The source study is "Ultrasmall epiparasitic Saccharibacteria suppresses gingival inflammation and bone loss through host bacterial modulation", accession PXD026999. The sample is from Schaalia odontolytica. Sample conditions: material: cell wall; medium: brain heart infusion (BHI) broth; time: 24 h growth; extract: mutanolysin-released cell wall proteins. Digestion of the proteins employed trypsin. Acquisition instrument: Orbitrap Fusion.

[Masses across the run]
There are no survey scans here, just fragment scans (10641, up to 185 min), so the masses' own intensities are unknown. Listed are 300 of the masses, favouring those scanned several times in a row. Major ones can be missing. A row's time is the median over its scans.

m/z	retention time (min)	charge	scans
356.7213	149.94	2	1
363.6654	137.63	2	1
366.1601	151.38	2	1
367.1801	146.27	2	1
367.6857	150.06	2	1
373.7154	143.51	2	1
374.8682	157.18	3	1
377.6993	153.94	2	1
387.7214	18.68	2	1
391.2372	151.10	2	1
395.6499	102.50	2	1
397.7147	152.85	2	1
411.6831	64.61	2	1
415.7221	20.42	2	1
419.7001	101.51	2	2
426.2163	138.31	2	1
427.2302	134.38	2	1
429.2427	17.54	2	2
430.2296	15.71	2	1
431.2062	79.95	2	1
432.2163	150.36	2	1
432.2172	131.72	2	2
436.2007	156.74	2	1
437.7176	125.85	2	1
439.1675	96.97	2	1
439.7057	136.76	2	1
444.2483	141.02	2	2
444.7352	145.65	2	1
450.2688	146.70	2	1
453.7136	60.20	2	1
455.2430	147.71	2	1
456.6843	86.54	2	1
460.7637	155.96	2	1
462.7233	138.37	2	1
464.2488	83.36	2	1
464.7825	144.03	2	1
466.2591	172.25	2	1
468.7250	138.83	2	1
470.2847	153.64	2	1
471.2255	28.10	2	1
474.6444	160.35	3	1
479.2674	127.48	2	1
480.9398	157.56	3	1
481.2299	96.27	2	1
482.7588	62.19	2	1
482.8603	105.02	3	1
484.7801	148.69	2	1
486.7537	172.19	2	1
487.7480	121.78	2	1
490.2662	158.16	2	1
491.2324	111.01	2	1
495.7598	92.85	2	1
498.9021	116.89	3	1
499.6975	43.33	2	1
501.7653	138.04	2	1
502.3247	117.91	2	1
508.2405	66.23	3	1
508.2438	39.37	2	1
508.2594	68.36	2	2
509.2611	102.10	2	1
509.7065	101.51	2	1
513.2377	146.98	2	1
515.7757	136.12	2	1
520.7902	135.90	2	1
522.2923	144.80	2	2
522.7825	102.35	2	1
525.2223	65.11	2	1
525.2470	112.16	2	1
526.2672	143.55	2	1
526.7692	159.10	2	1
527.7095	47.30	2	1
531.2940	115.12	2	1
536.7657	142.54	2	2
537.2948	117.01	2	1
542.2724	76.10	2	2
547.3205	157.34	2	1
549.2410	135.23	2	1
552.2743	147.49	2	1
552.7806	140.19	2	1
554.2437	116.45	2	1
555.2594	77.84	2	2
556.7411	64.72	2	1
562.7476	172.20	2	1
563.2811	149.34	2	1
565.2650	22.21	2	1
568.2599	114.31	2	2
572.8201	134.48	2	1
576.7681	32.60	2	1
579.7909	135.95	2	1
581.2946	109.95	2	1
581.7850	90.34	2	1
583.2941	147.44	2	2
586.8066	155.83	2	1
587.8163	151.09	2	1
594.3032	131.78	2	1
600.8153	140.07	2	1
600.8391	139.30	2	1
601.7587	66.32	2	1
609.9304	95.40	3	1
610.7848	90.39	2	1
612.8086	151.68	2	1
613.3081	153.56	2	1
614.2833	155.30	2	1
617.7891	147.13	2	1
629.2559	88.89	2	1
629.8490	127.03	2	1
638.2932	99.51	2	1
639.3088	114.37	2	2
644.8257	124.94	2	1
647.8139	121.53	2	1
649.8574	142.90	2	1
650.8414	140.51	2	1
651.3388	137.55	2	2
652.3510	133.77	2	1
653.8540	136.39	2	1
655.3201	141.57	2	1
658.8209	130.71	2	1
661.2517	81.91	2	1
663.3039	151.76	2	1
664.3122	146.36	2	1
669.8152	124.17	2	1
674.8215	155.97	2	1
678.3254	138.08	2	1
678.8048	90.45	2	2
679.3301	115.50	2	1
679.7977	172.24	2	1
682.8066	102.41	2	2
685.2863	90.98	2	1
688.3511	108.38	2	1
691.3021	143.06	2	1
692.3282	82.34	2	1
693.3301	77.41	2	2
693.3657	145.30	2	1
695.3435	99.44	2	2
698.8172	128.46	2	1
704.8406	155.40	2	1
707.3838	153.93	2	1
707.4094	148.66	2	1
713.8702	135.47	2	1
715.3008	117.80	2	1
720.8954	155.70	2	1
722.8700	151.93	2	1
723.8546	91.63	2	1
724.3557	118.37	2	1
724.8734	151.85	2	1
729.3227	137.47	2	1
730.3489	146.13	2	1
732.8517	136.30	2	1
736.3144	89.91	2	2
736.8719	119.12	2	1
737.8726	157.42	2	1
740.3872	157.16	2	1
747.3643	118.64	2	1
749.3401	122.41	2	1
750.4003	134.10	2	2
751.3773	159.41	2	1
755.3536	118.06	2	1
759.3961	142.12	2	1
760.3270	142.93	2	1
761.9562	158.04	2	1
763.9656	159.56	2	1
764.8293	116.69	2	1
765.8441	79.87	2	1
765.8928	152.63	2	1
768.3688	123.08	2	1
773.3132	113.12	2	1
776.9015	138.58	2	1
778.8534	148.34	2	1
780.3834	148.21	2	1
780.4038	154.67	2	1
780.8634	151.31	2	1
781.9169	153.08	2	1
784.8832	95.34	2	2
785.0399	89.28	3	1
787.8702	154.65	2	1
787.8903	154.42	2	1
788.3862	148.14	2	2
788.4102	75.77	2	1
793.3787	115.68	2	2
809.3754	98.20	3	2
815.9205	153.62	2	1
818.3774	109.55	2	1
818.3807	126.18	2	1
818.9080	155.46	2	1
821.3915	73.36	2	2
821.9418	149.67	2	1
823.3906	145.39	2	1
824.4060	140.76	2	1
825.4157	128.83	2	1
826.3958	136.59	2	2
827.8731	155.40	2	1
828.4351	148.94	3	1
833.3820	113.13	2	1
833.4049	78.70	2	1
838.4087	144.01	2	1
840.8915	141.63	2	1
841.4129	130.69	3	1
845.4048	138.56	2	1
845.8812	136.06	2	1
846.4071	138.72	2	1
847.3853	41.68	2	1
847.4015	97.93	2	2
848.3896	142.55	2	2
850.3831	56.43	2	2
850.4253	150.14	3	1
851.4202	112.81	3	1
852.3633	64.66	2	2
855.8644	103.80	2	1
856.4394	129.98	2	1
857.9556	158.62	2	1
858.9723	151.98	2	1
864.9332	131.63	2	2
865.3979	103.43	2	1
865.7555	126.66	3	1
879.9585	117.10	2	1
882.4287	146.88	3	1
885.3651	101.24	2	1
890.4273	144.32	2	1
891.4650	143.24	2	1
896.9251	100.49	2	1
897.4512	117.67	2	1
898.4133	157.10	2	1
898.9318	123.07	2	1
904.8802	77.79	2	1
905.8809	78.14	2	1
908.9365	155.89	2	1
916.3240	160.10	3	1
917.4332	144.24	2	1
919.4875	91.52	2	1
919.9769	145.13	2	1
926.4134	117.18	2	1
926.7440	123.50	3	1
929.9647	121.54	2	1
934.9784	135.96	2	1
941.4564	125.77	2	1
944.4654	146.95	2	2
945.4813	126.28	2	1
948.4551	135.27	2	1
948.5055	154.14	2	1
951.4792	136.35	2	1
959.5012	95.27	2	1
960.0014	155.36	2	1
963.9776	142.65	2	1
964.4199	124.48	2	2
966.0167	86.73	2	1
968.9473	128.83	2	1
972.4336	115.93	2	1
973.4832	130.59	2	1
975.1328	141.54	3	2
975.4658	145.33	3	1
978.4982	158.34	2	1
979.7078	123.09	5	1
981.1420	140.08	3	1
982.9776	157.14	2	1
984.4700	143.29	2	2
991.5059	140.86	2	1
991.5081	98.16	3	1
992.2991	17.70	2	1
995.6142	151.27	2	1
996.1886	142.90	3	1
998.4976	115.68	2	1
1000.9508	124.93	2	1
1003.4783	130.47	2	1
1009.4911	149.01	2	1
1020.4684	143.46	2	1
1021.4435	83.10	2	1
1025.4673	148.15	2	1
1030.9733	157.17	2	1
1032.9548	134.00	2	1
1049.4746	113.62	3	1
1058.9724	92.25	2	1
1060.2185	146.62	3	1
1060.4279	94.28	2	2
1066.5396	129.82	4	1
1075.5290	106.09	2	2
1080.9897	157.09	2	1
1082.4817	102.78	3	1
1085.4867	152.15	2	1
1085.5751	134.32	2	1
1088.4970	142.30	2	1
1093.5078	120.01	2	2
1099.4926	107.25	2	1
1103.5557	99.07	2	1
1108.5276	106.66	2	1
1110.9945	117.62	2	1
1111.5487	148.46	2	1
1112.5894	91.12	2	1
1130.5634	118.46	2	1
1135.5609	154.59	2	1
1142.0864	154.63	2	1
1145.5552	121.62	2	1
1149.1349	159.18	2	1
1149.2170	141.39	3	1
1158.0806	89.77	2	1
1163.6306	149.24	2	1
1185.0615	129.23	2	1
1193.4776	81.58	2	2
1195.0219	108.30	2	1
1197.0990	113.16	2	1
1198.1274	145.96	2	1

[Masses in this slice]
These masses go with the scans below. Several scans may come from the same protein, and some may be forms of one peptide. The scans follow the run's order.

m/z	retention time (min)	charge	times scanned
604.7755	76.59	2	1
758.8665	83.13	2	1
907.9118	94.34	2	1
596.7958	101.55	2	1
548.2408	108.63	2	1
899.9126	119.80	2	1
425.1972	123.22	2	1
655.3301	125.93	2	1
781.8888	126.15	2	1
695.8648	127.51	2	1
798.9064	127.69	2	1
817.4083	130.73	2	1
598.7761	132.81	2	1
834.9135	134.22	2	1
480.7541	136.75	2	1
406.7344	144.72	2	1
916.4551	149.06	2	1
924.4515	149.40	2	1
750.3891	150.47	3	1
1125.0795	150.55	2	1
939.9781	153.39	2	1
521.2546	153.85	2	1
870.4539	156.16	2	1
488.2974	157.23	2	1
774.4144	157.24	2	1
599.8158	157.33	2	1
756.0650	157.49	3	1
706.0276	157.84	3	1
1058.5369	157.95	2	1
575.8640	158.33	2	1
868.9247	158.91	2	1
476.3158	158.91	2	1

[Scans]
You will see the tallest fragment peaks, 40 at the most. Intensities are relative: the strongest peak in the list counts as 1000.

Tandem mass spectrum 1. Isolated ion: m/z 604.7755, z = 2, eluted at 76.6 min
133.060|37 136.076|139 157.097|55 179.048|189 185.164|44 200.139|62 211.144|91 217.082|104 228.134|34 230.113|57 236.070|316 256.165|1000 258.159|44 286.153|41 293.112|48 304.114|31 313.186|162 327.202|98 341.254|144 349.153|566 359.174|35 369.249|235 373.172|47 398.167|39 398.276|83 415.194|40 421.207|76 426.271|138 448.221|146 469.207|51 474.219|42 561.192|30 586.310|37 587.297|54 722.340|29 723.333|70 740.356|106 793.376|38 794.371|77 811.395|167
Call: APDNATGIAYES (0.70) or anything else (0.30)
Source protein: TonB-dependent receptor (APY09_02705, A0A0V8RZD2), if the peptide is right
Fragment ions:
- imm Y, 136.08
- y2-H2O, 217.08
- b4, 398.17
- b5, 469.21
- b8-H2O, 722.34
- b8-NH3, 723.33
- b8, 740.36
- b9-H2O, 793.38
- b9-NH3, 794.37
- b9, 811.40

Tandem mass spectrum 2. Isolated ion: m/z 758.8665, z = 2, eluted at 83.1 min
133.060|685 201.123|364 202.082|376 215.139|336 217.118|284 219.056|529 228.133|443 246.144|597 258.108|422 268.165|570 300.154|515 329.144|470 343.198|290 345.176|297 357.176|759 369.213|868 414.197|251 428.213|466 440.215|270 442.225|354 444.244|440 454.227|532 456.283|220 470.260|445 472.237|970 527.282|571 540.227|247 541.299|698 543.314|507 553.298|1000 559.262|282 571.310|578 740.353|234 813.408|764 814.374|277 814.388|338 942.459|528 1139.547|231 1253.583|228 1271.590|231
Call: ATIGEVGNAEQSNIN (0.99)
Source protein: Large ribosomal subunit protein uL2 (rplB, A0A0V8RY77)
Fragment ions:
- y1, 133.06
- y2-H2O, 228.13
- y2, 246.14
- b3-H2O, 268.17
- internal IGE, 300.15
- internal AEQ, 329.14
- b4, 343.20
- a5, 444.24
- b5-H2O, 454.23
- b5, 472.24
- a6, 543.31
- b6-H2O, 553.30
- b6, 571.31
- b9, 813.41
- b10, 942.46
- b12-H2O, 1139.55
- b13-H2O, 1253.58
- b13, 1271.59

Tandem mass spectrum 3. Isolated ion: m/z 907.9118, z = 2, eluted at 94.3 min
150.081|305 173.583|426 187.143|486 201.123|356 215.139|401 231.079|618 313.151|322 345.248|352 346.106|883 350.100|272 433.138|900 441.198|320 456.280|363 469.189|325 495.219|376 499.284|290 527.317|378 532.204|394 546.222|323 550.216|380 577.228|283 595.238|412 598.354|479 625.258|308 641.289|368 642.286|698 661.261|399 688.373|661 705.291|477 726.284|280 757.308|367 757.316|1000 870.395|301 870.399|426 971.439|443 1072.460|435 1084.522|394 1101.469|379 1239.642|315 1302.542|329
Call: ITPTNSGNADLSDM[Oxidation]TVY (0.55) or anything else (0.45)
Source protein: TonB-dependent receptor (APY09_02705, A0A0V8RZD2), if the peptide is right
Fragment ions:
- a2, 187.14
- b2, 215.14
- b10, 971.44
- b11, 1084.52

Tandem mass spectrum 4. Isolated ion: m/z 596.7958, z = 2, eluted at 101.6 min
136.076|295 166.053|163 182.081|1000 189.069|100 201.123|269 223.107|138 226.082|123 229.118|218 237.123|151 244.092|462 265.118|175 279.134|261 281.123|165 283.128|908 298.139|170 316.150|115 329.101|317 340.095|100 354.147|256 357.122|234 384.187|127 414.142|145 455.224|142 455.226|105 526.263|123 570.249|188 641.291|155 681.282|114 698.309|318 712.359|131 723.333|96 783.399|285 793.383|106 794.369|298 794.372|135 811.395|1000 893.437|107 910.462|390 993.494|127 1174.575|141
Call: APTANADGLVTY (0.98)
Source protein: TonB-dependent receptor (APY09_02705, A0A0V8RZD2)
Fragment ions:
- imm Y, 136.08
- y1, 182.08
- internal VT, 201.12
- internal ADG, 244.09
- y2-H2O, 265.12
- y2, 283.13
- internal PTAN, 384.19
- b5, 455.22
- b6, 526.26
- internal PTANAD, 570.25
- b7, 641.29
- b8-NH3, 681.28
- b8, 698.31
- a9, 783.40
- b9-H2O, 793.38
- b9-NH3, 794.37
- b9, 811.40
- b10-NH3, 893.44
- b10, 910.46
- b11-H2O, 993.49

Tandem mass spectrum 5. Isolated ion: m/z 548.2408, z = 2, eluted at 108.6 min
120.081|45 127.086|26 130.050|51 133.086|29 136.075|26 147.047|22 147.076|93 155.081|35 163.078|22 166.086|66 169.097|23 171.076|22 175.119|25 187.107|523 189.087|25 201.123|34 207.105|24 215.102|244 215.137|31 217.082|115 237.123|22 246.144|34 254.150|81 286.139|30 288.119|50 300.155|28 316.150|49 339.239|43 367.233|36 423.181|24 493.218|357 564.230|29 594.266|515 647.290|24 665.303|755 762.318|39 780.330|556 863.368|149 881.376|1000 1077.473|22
Call: DVTDATGC[Carbamidomethyl]TR (0.99)
Source protein: TonB-dependent receptor (APY09_02705, A0A0V8RZD2)
Fragment ions:
- y1, 175.12
- a2, 187.11
- internal TD-CO, 189.09
- internal VT, 201.12
- b2, 215.10
- internal TD, 217.08
- internal TDA, 288.12
- b3, 316.15
- y4, 493.22
- y5, 594.27
- y6-H2O, 647.29
- y6, 665.30
- y7-H2O, 762.32
- y7, 780.33
- y8-H2O, 863.37
- y8, 881.38

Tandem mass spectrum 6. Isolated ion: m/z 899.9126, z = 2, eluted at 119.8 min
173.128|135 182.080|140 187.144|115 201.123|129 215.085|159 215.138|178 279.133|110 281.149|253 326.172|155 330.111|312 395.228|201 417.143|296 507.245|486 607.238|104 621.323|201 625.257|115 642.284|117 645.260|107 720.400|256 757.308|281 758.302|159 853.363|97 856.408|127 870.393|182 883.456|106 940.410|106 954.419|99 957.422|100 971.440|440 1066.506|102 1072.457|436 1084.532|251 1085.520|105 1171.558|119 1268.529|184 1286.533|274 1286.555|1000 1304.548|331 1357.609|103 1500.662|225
Call: ITPTNSGNADLSDMTVY (0.90)
Source protein: TonB-dependent receptor (APY09_02705, A0A0V8RZD2)
Fragment ions:
- y1, 182.08
- a2, 187.14
- b2, 215.14
- y2, 281.15
- b4-H2O, 395.23
- b9, 856.41
- b10-NH3, 954.42
- b10, 971.44
- b11-H2O, 1066.51
- b11, 1084.53
- b12, 1171.56
- b15-H2O, 1500.66

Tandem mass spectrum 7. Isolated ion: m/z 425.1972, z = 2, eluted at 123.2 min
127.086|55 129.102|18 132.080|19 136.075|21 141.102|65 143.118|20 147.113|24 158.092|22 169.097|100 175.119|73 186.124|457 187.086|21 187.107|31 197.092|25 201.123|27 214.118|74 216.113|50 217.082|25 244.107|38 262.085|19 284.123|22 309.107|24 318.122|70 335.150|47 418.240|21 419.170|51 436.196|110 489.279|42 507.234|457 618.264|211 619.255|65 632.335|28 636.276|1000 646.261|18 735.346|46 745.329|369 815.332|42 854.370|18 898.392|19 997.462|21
Call: NVEATC[Carbamidomethyl]R (0.99)
Source protein: Large ribosomal subunit protein uL2 (rplB, A0A0V8RY77)
Fragment ions:
- y1-NH3, 158.09
- y1, 175.12
- a2, 186.12
- b2-NH3, 197.09
- b2, 214.12
- internal TC[Carbamidomethyl], 262.09
- y2-NH3, 318.12
- y2, 335.15
- y3-NH3, 419.17
- y3, 436.20
- y4, 507.23
- y5-H2O, 618.26
- y5-NH3, 619.26
- y5, 636.28
- y6, 735.35

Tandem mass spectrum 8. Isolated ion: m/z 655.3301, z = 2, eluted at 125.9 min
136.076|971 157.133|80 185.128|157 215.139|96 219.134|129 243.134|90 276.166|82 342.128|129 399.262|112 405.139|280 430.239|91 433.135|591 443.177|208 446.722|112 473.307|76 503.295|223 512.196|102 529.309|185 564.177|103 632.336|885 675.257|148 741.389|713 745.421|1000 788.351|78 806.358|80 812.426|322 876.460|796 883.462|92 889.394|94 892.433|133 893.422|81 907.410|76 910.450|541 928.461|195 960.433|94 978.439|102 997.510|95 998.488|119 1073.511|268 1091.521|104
Call: LAITPDETSYLS (0.80) or anything else (0.20)
Source protein: TonB-dependent receptor (APY09_02705, A0A0V8RZD2), if the peptide is right
Fragment ions:
- imm Y, 136.08
- a2, 157.13
- b2, 185.13
- y2, 219.13
- internal PDE, 342.13
- b4, 399.26
- internal TPDE, 443.18
- b9-H2O, 910.45
- b9, 928.46
- b10-H2O, 1073.51
- b10, 1091.52

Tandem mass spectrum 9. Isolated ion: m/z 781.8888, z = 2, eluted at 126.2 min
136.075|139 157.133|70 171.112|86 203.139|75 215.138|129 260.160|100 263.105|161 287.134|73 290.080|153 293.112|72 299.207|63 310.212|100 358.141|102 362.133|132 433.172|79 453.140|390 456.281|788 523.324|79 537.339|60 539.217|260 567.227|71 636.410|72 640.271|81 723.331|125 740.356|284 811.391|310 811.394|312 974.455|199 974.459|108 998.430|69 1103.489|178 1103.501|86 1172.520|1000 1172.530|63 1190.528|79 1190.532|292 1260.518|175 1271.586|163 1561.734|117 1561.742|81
Call: APDNATGIAYESVAIA (0.90)
Source protein: TonB-dependent receptor (APY09_02705, A0A0V8RZD2)
Fragment ions:
- imm Y, 136.08
- y2, 203.14
- internal NAT, 287.13
- b8-NH3, 723.33
- b8, 740.36
- b9, 811.39
- b10, 974.46
- b11, 1103.50
- b12-H2O, 1172.52
- b12, 1190.53
- b13-H2O, 1271.59

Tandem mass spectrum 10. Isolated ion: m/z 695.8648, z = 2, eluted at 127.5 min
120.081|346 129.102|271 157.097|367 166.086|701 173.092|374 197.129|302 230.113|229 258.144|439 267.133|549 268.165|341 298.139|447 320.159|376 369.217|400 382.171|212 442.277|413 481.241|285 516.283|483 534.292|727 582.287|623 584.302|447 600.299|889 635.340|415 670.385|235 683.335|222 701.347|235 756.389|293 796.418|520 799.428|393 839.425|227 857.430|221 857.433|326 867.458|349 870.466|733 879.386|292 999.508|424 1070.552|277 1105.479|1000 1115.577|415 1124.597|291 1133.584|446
Call: GVTPGGSTVTPVATF (0.90)
Source protein: TonB-dependent receptor (APY09_02705, A0A0V8RZD2)
Fragment ions:
- imm F, 120.08
- a2, 129.10
- b2, 157.10
- y1, 166.09
- internal AT, 173.09
- internal PV, 197.13
- b3, 258.14
- y2, 267.13
- internal PVA, 268.17
- y3-H2O, 320.16
- y5-H2O, 516.28
- y5, 534.29
- y6, 635.34
- b9, 756.39
- b10-H2O, 839.43
- b10, 857.43
- y12-H2O, 1115.58
- b13, 1124.60
- y12, 1133.58

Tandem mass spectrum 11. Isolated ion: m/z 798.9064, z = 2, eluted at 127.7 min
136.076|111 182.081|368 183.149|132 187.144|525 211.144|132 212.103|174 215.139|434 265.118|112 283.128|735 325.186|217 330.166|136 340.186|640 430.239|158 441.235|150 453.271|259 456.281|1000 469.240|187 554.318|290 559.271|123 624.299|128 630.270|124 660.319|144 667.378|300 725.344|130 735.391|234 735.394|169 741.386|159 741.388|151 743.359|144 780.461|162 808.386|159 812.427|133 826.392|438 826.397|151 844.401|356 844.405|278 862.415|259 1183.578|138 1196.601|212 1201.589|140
Call: TIDTQTTTPIEITY (0.99)
Source protein: TonB-dependent receptor (APY09_02705, A0A0V8RZD2)
Fragment ions:
- imm Y, 136.08
- y1, 182.08
- a2, 187.14
- b2, 215.14
- y2-H2O, 265.12
- y2, 283.13
- b3, 330.17
- internal PIE, 340.19
- internal TPIE, 441.24
- internal PIEI, 453.27
- internal PIEIT, 554.32
- b5, 559.27
- b6, 660.32
- y6, 735.39
- b7-H2O, 743.36
- b8-H2O, 844.41
- b8, 862.42
- b11-H2O, 1183.58
- b11, 1201.59

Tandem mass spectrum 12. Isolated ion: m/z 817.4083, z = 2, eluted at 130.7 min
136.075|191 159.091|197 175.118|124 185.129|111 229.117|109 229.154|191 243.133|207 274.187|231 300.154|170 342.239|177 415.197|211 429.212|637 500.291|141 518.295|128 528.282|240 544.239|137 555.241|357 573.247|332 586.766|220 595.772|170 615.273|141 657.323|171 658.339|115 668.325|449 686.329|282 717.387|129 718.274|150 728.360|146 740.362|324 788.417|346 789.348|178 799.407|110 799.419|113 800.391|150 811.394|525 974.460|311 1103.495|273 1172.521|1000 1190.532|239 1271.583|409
Against scan 9, this peptide measures about 71.04 Da heavier. Shared peaks include that scan's b8, b9, b10, b11 and b12.
Call: APDNATGIAYESVAIAA (0.85) or anything else (0.15)
Source protein: TonB-dependent receptor (APY09_02705, A0A0V8RZD2)
Fragment ions:
- imm Y, 136.08
- b8, 740.36
- b9, 811.39
- b10, 974.46
- b11, 1103.50
- b12-H2O, 1172.52
- b12, 1190.53
- b13-H2O, 1271.58

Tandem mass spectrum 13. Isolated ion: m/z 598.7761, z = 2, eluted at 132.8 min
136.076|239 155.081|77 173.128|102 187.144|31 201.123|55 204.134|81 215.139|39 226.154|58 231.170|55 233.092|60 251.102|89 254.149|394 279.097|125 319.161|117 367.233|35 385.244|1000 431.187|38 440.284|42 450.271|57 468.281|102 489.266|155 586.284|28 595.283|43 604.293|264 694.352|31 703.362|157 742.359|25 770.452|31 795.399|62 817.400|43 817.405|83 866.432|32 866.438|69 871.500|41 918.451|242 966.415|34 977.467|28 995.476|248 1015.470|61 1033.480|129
Call: YDTNVDGLN[Deamidated]GK (0.99)
Source protein: TonB-dependent receptor (APY09_02705, A0A0V8RZD2)
Fragment ions:
- imm Y, 136.08
- y2, 204.13
- a2, 251.10
- b2, 279.10
- y3, 319.16
- y5, 489.27
- y6-H2O, 586.28
- y6, 604.29
- y7, 703.36
- y8, 817.41
- y9, 918.45
- y10-H2O, 1015.47
- y10, 1033.48

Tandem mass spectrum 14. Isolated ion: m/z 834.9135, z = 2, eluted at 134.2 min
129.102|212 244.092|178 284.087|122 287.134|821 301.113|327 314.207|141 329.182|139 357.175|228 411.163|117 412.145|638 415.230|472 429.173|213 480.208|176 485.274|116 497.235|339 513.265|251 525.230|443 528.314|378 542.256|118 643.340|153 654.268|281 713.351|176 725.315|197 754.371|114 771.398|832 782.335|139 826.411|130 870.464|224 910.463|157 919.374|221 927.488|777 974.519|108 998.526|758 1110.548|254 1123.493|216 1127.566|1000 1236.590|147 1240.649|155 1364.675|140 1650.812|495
Call: QGDQIEAGVGADIKPGN (0.99)
Source protein: Large ribosomal subunit protein uL2 (rplB, A0A0V8RY77)
Fragment ions:
- internal DQ, 244.09
- b3-NH3, 284.09
- y3, 287.13
- b3, 301.11
- internal DQI, 357.18
- b4-H2O, 411.16
- b4-NH3, 412.15
- y4, 415.23
- b4, 429.17
- b5-NH3, 525.23
- y5, 528.31
- b5, 542.26
- y6, 643.34
- b6-NH3, 654.27
- b7-NH3, 725.32
- y8-NH3, 754.37
- y8, 771.40
- b8-NH3, 782.34
- y9, 870.46
- y10-NH3, 910.46
- y10, 927.49
- y11, 998.53
- y12-NH3, 1110.55
- b12-H2O, 1123.49
- y12, 1127.57
- b13-H2O, 1236.59
- y13, 1240.65
- b14-H2O, 1364.68

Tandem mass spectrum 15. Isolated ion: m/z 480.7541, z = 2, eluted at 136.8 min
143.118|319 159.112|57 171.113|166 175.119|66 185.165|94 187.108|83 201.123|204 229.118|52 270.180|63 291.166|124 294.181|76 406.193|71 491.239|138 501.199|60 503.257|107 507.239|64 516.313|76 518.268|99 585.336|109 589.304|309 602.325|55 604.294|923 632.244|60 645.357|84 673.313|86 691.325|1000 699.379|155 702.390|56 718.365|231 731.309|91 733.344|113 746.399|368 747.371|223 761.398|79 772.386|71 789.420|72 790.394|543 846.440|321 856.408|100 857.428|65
Call: GLVSPTDGSK (0.99)
Source protein: TonB-dependent receptor (APY09_02705, A0A0V8RZD2)
Fragment ions:
- a2, 143.12
- internal VS-CO, 159.11
- b2, 171.11
- internal VS, 187.11
- b3, 270.18
- y3, 291.17
- y4, 406.19
- y5, 507.24
- y6, 604.29
- y7-H2O, 673.31
- y7, 691.33
- y8-H2O, 772.39
- y8, 790.39

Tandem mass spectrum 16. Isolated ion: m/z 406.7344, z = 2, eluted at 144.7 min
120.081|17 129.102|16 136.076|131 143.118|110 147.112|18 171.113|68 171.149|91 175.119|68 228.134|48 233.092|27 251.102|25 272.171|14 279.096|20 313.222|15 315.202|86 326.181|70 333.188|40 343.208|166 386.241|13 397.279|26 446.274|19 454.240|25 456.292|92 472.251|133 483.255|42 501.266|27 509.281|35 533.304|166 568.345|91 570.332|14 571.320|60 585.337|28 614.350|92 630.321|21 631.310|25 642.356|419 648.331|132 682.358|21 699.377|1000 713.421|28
Call: AVAVPAER (0.50) or AVADALPR (0.25) or anything else (0.25)
Fragment ions (best match):
- a2, 143.12
- b2, 171.11
- y1, 175.12
- y4-H2O, 454.24
- y4, 472.25
- y5, 571.32
- y6, 642.36

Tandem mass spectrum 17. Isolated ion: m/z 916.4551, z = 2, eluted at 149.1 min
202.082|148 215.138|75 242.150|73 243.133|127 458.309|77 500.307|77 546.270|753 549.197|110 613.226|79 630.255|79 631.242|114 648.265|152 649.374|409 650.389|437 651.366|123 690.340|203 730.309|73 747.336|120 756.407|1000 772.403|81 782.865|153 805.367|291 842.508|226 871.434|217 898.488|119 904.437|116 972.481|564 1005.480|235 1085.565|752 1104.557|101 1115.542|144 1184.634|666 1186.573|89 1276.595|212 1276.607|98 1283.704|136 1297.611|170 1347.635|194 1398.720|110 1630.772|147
Call: SNMTDVVITDPLPAC[Carbamidomethyl]AK (0.90)
Source protein: TonB-dependent receptor (APY09_02705, A0A0V8RZD2)
Fragment ions:
- b2, 202.08
- internal IT, 215.14
- y5, 546.27
- b5, 549.20
- b6-H2O, 630.26
- b6-NH3, 631.24
- b6, 648.27
- b7-NH3, 730.31
- b7, 747.34
- y7, 756.41
- y8, 871.43
- y9, 972.48
- y10, 1085.57
- y11, 1184.63
- y12, 1283.70
- y13, 1398.72

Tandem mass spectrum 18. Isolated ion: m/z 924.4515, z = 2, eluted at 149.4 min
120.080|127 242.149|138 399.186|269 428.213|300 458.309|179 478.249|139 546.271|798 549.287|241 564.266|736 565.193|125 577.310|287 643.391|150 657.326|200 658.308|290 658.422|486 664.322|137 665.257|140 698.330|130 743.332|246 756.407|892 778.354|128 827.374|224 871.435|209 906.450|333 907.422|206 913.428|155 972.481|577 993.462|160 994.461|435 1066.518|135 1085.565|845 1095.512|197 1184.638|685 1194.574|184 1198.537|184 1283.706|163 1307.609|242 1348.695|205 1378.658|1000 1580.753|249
Compared with scan 17, the neutral mass is about 15.99 Da heavier. The peaks in common include scan 17's y5, y7, y8, y9, y10, y11 and y12. Moved by the same mass: scan 17's b5 to 565.19.
Call: SNM[Oxidation]TDVVITDPLPAC[Carbamidomethyl]AK (0.90)
Source protein: TonB-dependent receptor (APY09_02705, A0A0V8RZD2)
Fragment ions:
- y5, 546.27
- b5, 565.19
- y7, 756.41
- y8, 871.44
- y9, 972.48
- y10, 1085.57
- y11, 1184.64
- y12, 1283.71

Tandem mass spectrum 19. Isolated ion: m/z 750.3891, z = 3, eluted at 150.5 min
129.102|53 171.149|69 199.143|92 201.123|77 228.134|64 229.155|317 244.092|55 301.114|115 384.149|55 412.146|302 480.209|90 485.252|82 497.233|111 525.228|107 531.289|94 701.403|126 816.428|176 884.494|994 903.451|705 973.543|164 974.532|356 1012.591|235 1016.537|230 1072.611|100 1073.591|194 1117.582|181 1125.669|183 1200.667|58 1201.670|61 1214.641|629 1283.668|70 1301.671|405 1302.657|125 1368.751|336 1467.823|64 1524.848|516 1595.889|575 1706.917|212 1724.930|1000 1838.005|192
Call: [Gln->pyro-Glu]-QGDQIEAGVGADIKPGNSLQLR (0.90)
Source protein: Large ribosomal subunit protein uL2 (rplB, A0A0V8RY77)
Fragment ions:
- internal SL, 201.12
- internal AGV, 228.13
- internal DQ, 244.09
- internal GDQ, 301.11
- a4, 384.15
- b4, 412.15
- a5, 497.23
- b5, 525.23
- y8, 884.49
- y19-H2O++, 974.53
- y9, 1012.59
- y10, 1125.67
- y13, 1368.75
- y14, 1467.82
- y15, 1524.85
- y16, 1595.89
- y17-H2O, 1706.92
- y17, 1724.93
- y18, 1838.01

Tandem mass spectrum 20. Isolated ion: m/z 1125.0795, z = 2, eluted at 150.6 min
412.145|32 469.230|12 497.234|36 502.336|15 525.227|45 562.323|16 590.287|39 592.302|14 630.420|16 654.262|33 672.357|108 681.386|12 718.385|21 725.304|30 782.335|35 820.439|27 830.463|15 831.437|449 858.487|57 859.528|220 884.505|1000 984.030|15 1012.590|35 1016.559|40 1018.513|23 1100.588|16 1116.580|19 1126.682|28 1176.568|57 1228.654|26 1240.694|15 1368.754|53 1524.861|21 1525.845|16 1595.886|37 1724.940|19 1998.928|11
The same neutral mass as scan 19, at another charge and at about the same time. Recurring here: that scan's b4, b5, y8, y9, y13, y15, y16 and y17.
Call: [Gln->pyro-Glu]-QGDQIEAGVGADIKPGNSLQLR (0.90)
Source protein: Large ribosomal subunit protein uL2 (rplB, A0A0V8RY77)
Fragment ions:
- b4, 412.15
- a5, 497.23
- b5, 525.23
- b6, 654.26
- b7, 725.30
- b8, 782.34
- y8, 884.51
- y9, 1012.59
- precursor-NH3++, 1116.58
- y11, 1240.69
- y13, 1368.75
- y15, 1524.86
- y16, 1595.89
- y17, 1724.94

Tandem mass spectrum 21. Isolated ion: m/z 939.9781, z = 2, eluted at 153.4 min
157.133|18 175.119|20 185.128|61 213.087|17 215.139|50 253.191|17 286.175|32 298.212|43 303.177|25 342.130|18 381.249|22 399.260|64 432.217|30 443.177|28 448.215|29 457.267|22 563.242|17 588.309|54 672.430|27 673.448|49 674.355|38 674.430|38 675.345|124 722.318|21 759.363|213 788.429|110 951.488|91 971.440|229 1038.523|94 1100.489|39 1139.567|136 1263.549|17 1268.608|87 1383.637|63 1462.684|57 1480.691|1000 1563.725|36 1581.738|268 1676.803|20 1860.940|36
Call: LAITPDETSYLSGVEQR (0.99)
Source protein: TonB-dependent receptor (APY09_02705, A0A0V8RZD2)
Fragment ions:
- a2, 157.13
- y1, 175.12
- b2, 185.13
- internal PD, 213.09
- internal IT, 215.14
- internal AIT, 286.18
- b3, 298.21
- y2, 303.18
- internal PDE, 342.13
- b4-H2O, 381.25
- b4, 399.26
- y3, 432.22
- internal TPDE, 443.18
- y5, 588.31
- y6, 675.35
- y7, 788.43
- y8, 951.49
- y9, 1038.52
- y10, 1139.57
- y11, 1268.61
- y12, 1383.64
- y13-H2O, 1462.68
- y13, 1480.69
- y14-H2O, 1563.73
- y14, 1581.74
- y15-H2O, 1676.80

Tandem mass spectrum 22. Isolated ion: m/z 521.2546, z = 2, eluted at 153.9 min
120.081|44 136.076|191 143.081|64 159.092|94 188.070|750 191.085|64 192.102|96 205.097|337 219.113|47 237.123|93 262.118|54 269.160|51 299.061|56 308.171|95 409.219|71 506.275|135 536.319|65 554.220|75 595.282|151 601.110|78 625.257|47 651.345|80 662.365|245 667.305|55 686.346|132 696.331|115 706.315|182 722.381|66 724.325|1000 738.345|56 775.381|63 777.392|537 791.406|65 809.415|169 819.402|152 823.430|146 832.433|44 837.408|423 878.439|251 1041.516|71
Call: YTDGVSMIR (0.90)
Source protein: TonB-dependent receptor (APY09_02705, A0A0V8RZD2)
Fragment ions:
- imm Y, 136.08
- a2, 237.12
- y4, 506.28
- y6, 662.37
- y7, 777.39
- y8, 878.44

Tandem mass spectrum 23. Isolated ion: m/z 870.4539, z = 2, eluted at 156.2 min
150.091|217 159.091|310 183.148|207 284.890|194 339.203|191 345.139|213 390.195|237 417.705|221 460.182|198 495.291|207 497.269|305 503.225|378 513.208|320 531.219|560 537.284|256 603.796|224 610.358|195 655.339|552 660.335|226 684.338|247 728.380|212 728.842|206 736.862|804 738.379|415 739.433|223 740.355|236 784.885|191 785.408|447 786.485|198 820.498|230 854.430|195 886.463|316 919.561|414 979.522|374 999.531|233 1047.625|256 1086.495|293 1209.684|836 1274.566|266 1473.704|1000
Call: GSEWAPILTGPLQVGAGS (0.90)
Source protein: TonB-dependent receptor (APY09_02705, A0A0V8RZD2)
Fragment ions:
- imm W, 159.09
- internal PLQ, 339.20
- y5, 390.20
- b4, 460.18
- internal PLQVG, 495.29
- b5-H2O, 513.21
- b5, 531.22
- y8, 728.38
- y9, 785.41
- b8, 854.43
- y10, 886.46
- y11, 999.53
- y13, 1209.68

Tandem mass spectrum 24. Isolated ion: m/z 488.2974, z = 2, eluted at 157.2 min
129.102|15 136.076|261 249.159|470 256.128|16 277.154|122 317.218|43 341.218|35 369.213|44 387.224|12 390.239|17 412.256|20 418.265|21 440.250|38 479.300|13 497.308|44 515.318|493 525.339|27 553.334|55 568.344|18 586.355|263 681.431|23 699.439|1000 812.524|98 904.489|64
Call: YILAPTGLK (0.99)
Source protein: Large ribosomal subunit protein uL2 (rplB, A0A0V8RY77)
Fragment ions:
- y1-H2O, 129.10
- imm Y, 136.08
- a2, 249.16
- internal PTG, 256.13
- b2, 277.15
- y3, 317.22
- y7-H2O++, 341.22
- internal PTGL, 369.21
- b3, 390.24
- y4, 418.27
- y5-H2O, 497.31
- y5, 515.32
- y6-H2O, 568.34
- y6, 586.36
- y7-H2O, 681.43
- y7, 699.44
- y8, 812.52

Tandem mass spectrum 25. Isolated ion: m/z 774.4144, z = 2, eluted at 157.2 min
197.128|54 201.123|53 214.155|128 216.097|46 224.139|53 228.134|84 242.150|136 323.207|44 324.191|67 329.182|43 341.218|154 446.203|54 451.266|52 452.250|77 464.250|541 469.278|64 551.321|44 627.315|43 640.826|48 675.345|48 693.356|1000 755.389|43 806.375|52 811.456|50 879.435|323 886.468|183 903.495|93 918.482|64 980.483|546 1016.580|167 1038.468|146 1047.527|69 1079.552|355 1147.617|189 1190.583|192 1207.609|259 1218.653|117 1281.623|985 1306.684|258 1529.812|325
Call: QLVQVTWPGYQTK (0.99)
Source protein: TonB-dependent receptor (APY09_02705, A0A0V8RZD2)
Fragment ions:
- internal VT, 201.12
- a2, 214.16
- b2-H2O, 224.14
- internal VQ, 228.13
- b2, 242.15
- b3-H2O, 323.21
- b3-NH3, 324.19
- internal QVT, 329.18
- b3, 341.22
- internal PGYQ, 446.20
- b4-H2O, 451.27
- b4-NH3, 452.25
- b4, 469.28
- b5-NH3, 551.32
- y6-H2O, 675.35
- y6, 693.36
- y7, 879.44
- y8, 980.48
- y9, 1079.55
- y10-NH3, 1190.58
- y10, 1207.61
- y11, 1306.68

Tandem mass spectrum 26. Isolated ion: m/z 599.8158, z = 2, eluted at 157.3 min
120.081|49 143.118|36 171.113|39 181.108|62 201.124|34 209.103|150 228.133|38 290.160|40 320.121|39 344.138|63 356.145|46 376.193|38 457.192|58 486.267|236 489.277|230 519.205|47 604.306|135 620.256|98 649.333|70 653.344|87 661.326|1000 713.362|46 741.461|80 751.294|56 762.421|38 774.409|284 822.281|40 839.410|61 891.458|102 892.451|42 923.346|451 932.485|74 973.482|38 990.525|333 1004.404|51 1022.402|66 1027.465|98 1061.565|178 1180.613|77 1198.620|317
Call: HAVELYPGGGAK (0.99)
Source protein: Large ribosomal subunit protein uL2 (rplB, A0A0V8RY77)
Fragment ions:
- a2, 181.11
- y2-NH3, 201.12
- b2, 209.10
- b3-H2O, 290.16
- y6, 486.27
- y7, 649.33
- b6, 713.36
- y8, 762.42
- y9, 891.46
- y10, 990.53
- y11, 1061.57
- precursor, 1198.62

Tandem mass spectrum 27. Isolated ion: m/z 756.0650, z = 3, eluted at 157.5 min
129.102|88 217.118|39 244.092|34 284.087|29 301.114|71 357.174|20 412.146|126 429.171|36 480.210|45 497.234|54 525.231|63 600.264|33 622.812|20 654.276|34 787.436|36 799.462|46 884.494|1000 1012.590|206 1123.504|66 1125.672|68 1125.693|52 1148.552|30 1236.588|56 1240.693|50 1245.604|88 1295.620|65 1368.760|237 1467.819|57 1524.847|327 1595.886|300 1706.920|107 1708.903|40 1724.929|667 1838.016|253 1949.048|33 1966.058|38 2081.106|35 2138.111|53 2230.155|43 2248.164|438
Against scan 19, this peptide measures about 17.03 Da heavier. Recurring here: that scan's y9, y10, y13, y14, y15, y16, y17 and y18. Shifted by that mass: that scan's b4 to 429.17.
Call: QGDQIEAGVGADIKPGNSLQLR (0.99)
Source protein: Large ribosomal subunit protein uL2 (rplB, A0A0V8RY77)
Fragment ions:
- internal DQ, 244.09
- b3-NH3, 284.09
- b3, 301.11
- internal DQI, 357.17
- b4-NH3, 412.15
- b4, 429.17
- b5-NH3, 525.23
- b6-NH3, 654.28
- y7, 787.44
- y8, 884.49
- y9, 1012.59
- b12-H2O, 1123.50
- y10, 1125.67
- b13-H2O, 1236.59
- y11, 1240.69
- y13, 1368.76
- y14, 1467.82
- y15, 1524.85
- y16, 1595.89
- y17-H2O, 1706.92
- y17, 1724.93
- y18, 1838.02
- y19-NH3, 1949.05
- y19, 1966.06
- y20, 2081.11
- y21, 2138.11

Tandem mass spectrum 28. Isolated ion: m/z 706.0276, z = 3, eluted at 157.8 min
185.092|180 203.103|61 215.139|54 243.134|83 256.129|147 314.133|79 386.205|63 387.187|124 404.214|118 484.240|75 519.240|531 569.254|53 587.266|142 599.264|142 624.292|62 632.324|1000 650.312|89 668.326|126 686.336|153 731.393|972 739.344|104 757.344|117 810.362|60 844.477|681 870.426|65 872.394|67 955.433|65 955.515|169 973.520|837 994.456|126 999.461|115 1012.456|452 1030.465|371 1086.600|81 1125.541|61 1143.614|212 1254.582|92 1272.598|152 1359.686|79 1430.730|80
Call: TTAPDTVADTGIELVIDQEK (0.99)
Source protein: Uncharacterized protein (APY09_09360, A0A0V8RQ75)
Fragment ions:
- b2-H2O, 185.09
- b2, 203.10
- internal IE-CO, 215.14
- internal IE, 243.13
- b3-H2O, 256.13
- internal PDT, 314.13
- y3-H2O, 386.21
- y3-NH3, 387.19
- y3, 404.21
- internal PDTVA, 484.24
- y4, 519.24
- b6-H2O, 569.25
- b6, 587.27
- internal PDTVAD, 599.26
- y5, 632.32
- b7-H2O, 668.33
- b7, 686.34
- y6, 731.39
- y7, 844.48
- b9, 872.39
- b10-H2O, 955.43
- y8-H2O, 955.52
- y8, 973.52
- b11-H2O, 1012.46
- b11, 1030.47
- y9, 1086.60
- b12-H2O, 1125.54
- y10, 1143.61
- b13-H2O, 1254.58
- b13, 1272.60
- y12, 1359.69
- y13, 1430.73

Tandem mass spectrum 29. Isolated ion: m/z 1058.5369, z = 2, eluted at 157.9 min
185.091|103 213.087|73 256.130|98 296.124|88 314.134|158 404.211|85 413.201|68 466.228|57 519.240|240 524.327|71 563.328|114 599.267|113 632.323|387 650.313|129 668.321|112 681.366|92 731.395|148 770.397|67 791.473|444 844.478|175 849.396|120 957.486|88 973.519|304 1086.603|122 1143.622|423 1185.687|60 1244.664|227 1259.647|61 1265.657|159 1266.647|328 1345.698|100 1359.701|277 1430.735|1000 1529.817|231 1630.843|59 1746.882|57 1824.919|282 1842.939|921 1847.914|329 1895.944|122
The same neutral mass as scan 28, at another charge and at about the same time. The peaks in common include scan 28's y5, y6, y7, y8, y9, y10, y12 and y13.
Call: TTAPDTVADTGIELVIDQEK (0.99)
Source protein: Uncharacterized protein (APY09_09360, A0A0V8RQ75)
Fragment ions:
- b2-H2O, 185.09
- internal PD, 213.09
- b3-H2O, 256.13
- internal PDT-H2O, 296.12
- internal PDT, 314.13
- y3, 404.21
- internal PDTV, 413.20
- y4, 519.24
- internal PDTVAD, 599.27
- y5, 632.32
- b7-H2O, 668.32
- y6, 731.40
- y7, 844.48
- y18++, 957.49
- y8, 973.52
- y9, 1086.60
- y10, 1143.62
- y11, 1244.66
- y12, 1359.70
- y13, 1430.74
- y14, 1529.82
- y15, 1630.84
- y17-H2O, 1824.92
- y17, 1842.94
- y18-H2O, 1895.94

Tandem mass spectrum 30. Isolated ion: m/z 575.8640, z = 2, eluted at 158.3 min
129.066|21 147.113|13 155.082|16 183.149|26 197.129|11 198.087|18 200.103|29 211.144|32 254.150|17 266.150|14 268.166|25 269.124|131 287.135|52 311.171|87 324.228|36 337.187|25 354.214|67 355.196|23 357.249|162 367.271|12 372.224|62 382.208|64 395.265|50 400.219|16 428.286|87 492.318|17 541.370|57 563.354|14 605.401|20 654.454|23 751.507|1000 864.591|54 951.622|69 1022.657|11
Call: AGASIPIIAPIK (0.99)
Source protein: TonB-dependent receptor (APY09_02705, A0A0V8RZD2)
Fragment ions:
- b2, 129.07
- y1, 147.11
- internal IP-CO, 183.15
- b3, 200.10
- internal IP, 211.14
- b4-H2O, 269.12
- b4, 287.14
- internal IPI, 324.23
- y3, 357.25
- a5, 372.22
- b5-H2O, 382.21
- internal PIIA, 395.27
- b5, 400.22
- y4, 428.29
- internal PIIAP, 492.32
- y5, 541.37
- internal PIIAPI, 605.40
- y6, 654.45
- y7, 751.51
- y8, 864.59
- y9, 951.62
- y10, 1022.66

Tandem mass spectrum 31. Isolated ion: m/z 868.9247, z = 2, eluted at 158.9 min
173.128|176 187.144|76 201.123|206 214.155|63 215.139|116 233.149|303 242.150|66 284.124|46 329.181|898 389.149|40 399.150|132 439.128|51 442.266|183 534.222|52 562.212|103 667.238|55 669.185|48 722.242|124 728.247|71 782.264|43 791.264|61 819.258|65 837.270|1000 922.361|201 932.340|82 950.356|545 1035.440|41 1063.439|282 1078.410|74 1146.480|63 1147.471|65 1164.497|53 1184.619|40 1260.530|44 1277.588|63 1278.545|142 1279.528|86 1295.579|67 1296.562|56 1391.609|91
Call: SIQIPADDYC[Carbamidomethyl]DILTL (0.90)
Source protein: TonB-dependent receptor (APY09_02705, A0A0V8RZD2)
Fragment ions:
- a2, 173.13
- b2, 201.12
- y2-H2O, 215.14
- y2, 233.15
- internal PAD, 284.12
- b3, 329.18
- internal C[Carbamidomethyl]DI, 389.15
- internal PADD, 399.15
- internal DYC[Carbamidomethyl], 439.13
- b4, 442.27
- internal PADDY, 562.21
- internal PADDYC[Carbamidomethyl], 722.24
- b10-NH3, 1146.48
- b11-H2O, 1260.53
- y11, 1295.58
- b12, 1391.61

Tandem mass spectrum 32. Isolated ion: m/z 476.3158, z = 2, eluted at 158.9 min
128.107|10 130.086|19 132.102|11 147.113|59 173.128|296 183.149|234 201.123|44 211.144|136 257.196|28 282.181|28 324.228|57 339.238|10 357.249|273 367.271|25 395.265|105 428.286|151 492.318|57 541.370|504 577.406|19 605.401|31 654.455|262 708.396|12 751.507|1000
Against scan 30, this peptide measures about 199.10 Da lighter. Recurring here: that scan's y1, y3, y4, y5, y6 and y7. Shifted by that mass: scan 30's b5 to 201.12 (b2 here).
Call: SIPIIAPIK (0.99)
Source protein: TonB-dependent receptor (APY09_02705, A0A0V8RZD2)
Fragment ions:
- y1-NH3, 130.09
- y1, 147.11
- a2, 173.13
- internal IP-CO, 183.15
- b2, 201.12
- internal IP, 211.14
- internal IAP, 282.18
- internal IPI, 324.23
- y3-H2O, 339.24
- y3, 357.25
- internal PIIA, 395.27
- y4, 428.29
- internal PIIAP, 492.32
- y5, 541.37
- internal PIIAPI, 605.40
- y6, 654.46
- y7, 751.51

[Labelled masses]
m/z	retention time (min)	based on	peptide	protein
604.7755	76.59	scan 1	APDNATGIAYES (uncertain)	TonB-dependent receptor (A0A0V8RZD2), if the peptide is right
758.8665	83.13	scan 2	ATIGEVGNAEQSNIN	rplB
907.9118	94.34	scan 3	ITPTNSGNADLSDM[Oxidation]TVY (uncertain)	TonB-dependent receptor (A0A0V8RZD2), if the peptide is right
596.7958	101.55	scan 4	APTANADGLVTY	TonB-dependent receptor (A0A0V8RZD2)
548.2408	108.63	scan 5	DVTDATGC[Carbamidomethyl]TR	TonB-dependent receptor (A0A0V8RZD2)
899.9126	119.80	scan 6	ITPTNSGNADLSDMTVY	TonB-dependent receptor (A0A0V8RZD2)
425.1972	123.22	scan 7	NVEATC[Carbamidomethyl]R	rplB
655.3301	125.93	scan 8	LAITPDETSYLS (uncertain)	TonB-dependent receptor (A0A0V8RZD2), if the peptide is right
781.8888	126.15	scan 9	APDNATGIAYESVAIA	TonB-dependent receptor (A0A0V8RZD2)
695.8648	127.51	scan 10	GVTPGGSTVTPVATF	TonB-dependent receptor (A0A0V8RZD2)
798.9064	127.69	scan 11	TIDTQTTTPIEITY	TonB-dependent receptor (A0A0V8RZD2)
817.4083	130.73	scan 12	APDNATGIAYESVAIAA	TonB-dependent receptor (A0A0V8RZD2)
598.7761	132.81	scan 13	YDTNVDGLN[Deamidated]GK	TonB-dependent receptor (A0A0V8RZD2)
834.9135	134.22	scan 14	QGDQIEAGVGADIKPGN	rplB
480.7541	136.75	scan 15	GLVSPTDGSK	TonB-dependent receptor (A0A0V8RZD2)
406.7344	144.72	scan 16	AVAVPAER (uncertain)	-
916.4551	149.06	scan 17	SNMTDVVITDPLPAC[Carbamidomethyl]AK	TonB-dependent receptor (A0A0V8RZD2)
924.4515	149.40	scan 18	SNM[Oxidation]TDVVITDPLPAC[Carbamidomethyl]AK	TonB-dependent receptor (A0A0V8RZD2)
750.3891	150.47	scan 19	[Gln->pyro-Glu]-QGDQIEAGVGADIKPGNSLQLR	rplB
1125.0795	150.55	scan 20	[Gln->pyro-Glu]-QGDQIEAGVGADIKPGNSLQLR	rplB
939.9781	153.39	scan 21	LAITPDETSYLSGVEQR	TonB-dependent receptor (A0A0V8RZD2)
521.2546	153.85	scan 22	YTDGVSMIR	TonB-dependent receptor (A0A0V8RZD2)
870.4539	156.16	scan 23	GSEWAPILTGPLQVGAGS	TonB-dependent receptor (A0A0V8RZD2)
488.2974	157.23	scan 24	YILAPTGLK	rplB
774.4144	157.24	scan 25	QLVQVTWPGYQTK	TonB-dependent receptor (A0A0V8RZD2)
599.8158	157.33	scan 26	HAVELYPGGGAK	rplB
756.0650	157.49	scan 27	QGDQIEAGVGADIKPGNSLQLR	rplB
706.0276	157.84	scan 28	TTAPDTVADTGIELVIDQEK	Uncharacterized protein (A0A0V8RQ75)
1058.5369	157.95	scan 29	TTAPDTVADTGIELVIDQEK	Uncharacterized protein (A0A0V8RQ75)
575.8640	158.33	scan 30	AGASIPIIAPIK	TonB-dependent receptor (A0A0V8RZD2)
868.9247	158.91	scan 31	SIQIPADDYC[Carbamidomethyl]DILTL	TonB-dependent receptor (A0A0V8RZD2)
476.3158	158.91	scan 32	SIPIIAPIK	TonB-dependent receptor (A0A0V8RZD2)

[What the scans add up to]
- Scans 2, 7, 14, 19, 20, 24, 26 and 27: 6 peptides of Large ribosomal subunit protein uL2 (rplB, A0A0V8RY77). These scans cover residues 104-134, 143-154 and 184-205 of its 278 residues.
- Scans 4, 5, 6, 9, 10, 11, 12, 13, 15, 17, 18, 21, 22, 23, 25, 30, 31 and 32: 17 peptides of TonB-dependent receptor (APY09_02705, A0A0V8RZD2). These scans cover residues 44-60, 119-130, 152-166, 211-238, 375-384, 395-408, 511-525, 599-621, 718-726, 735-751, 769-786 and 852-880 of its 2285 residues. Scans 1, 3 and 8 may belong here too.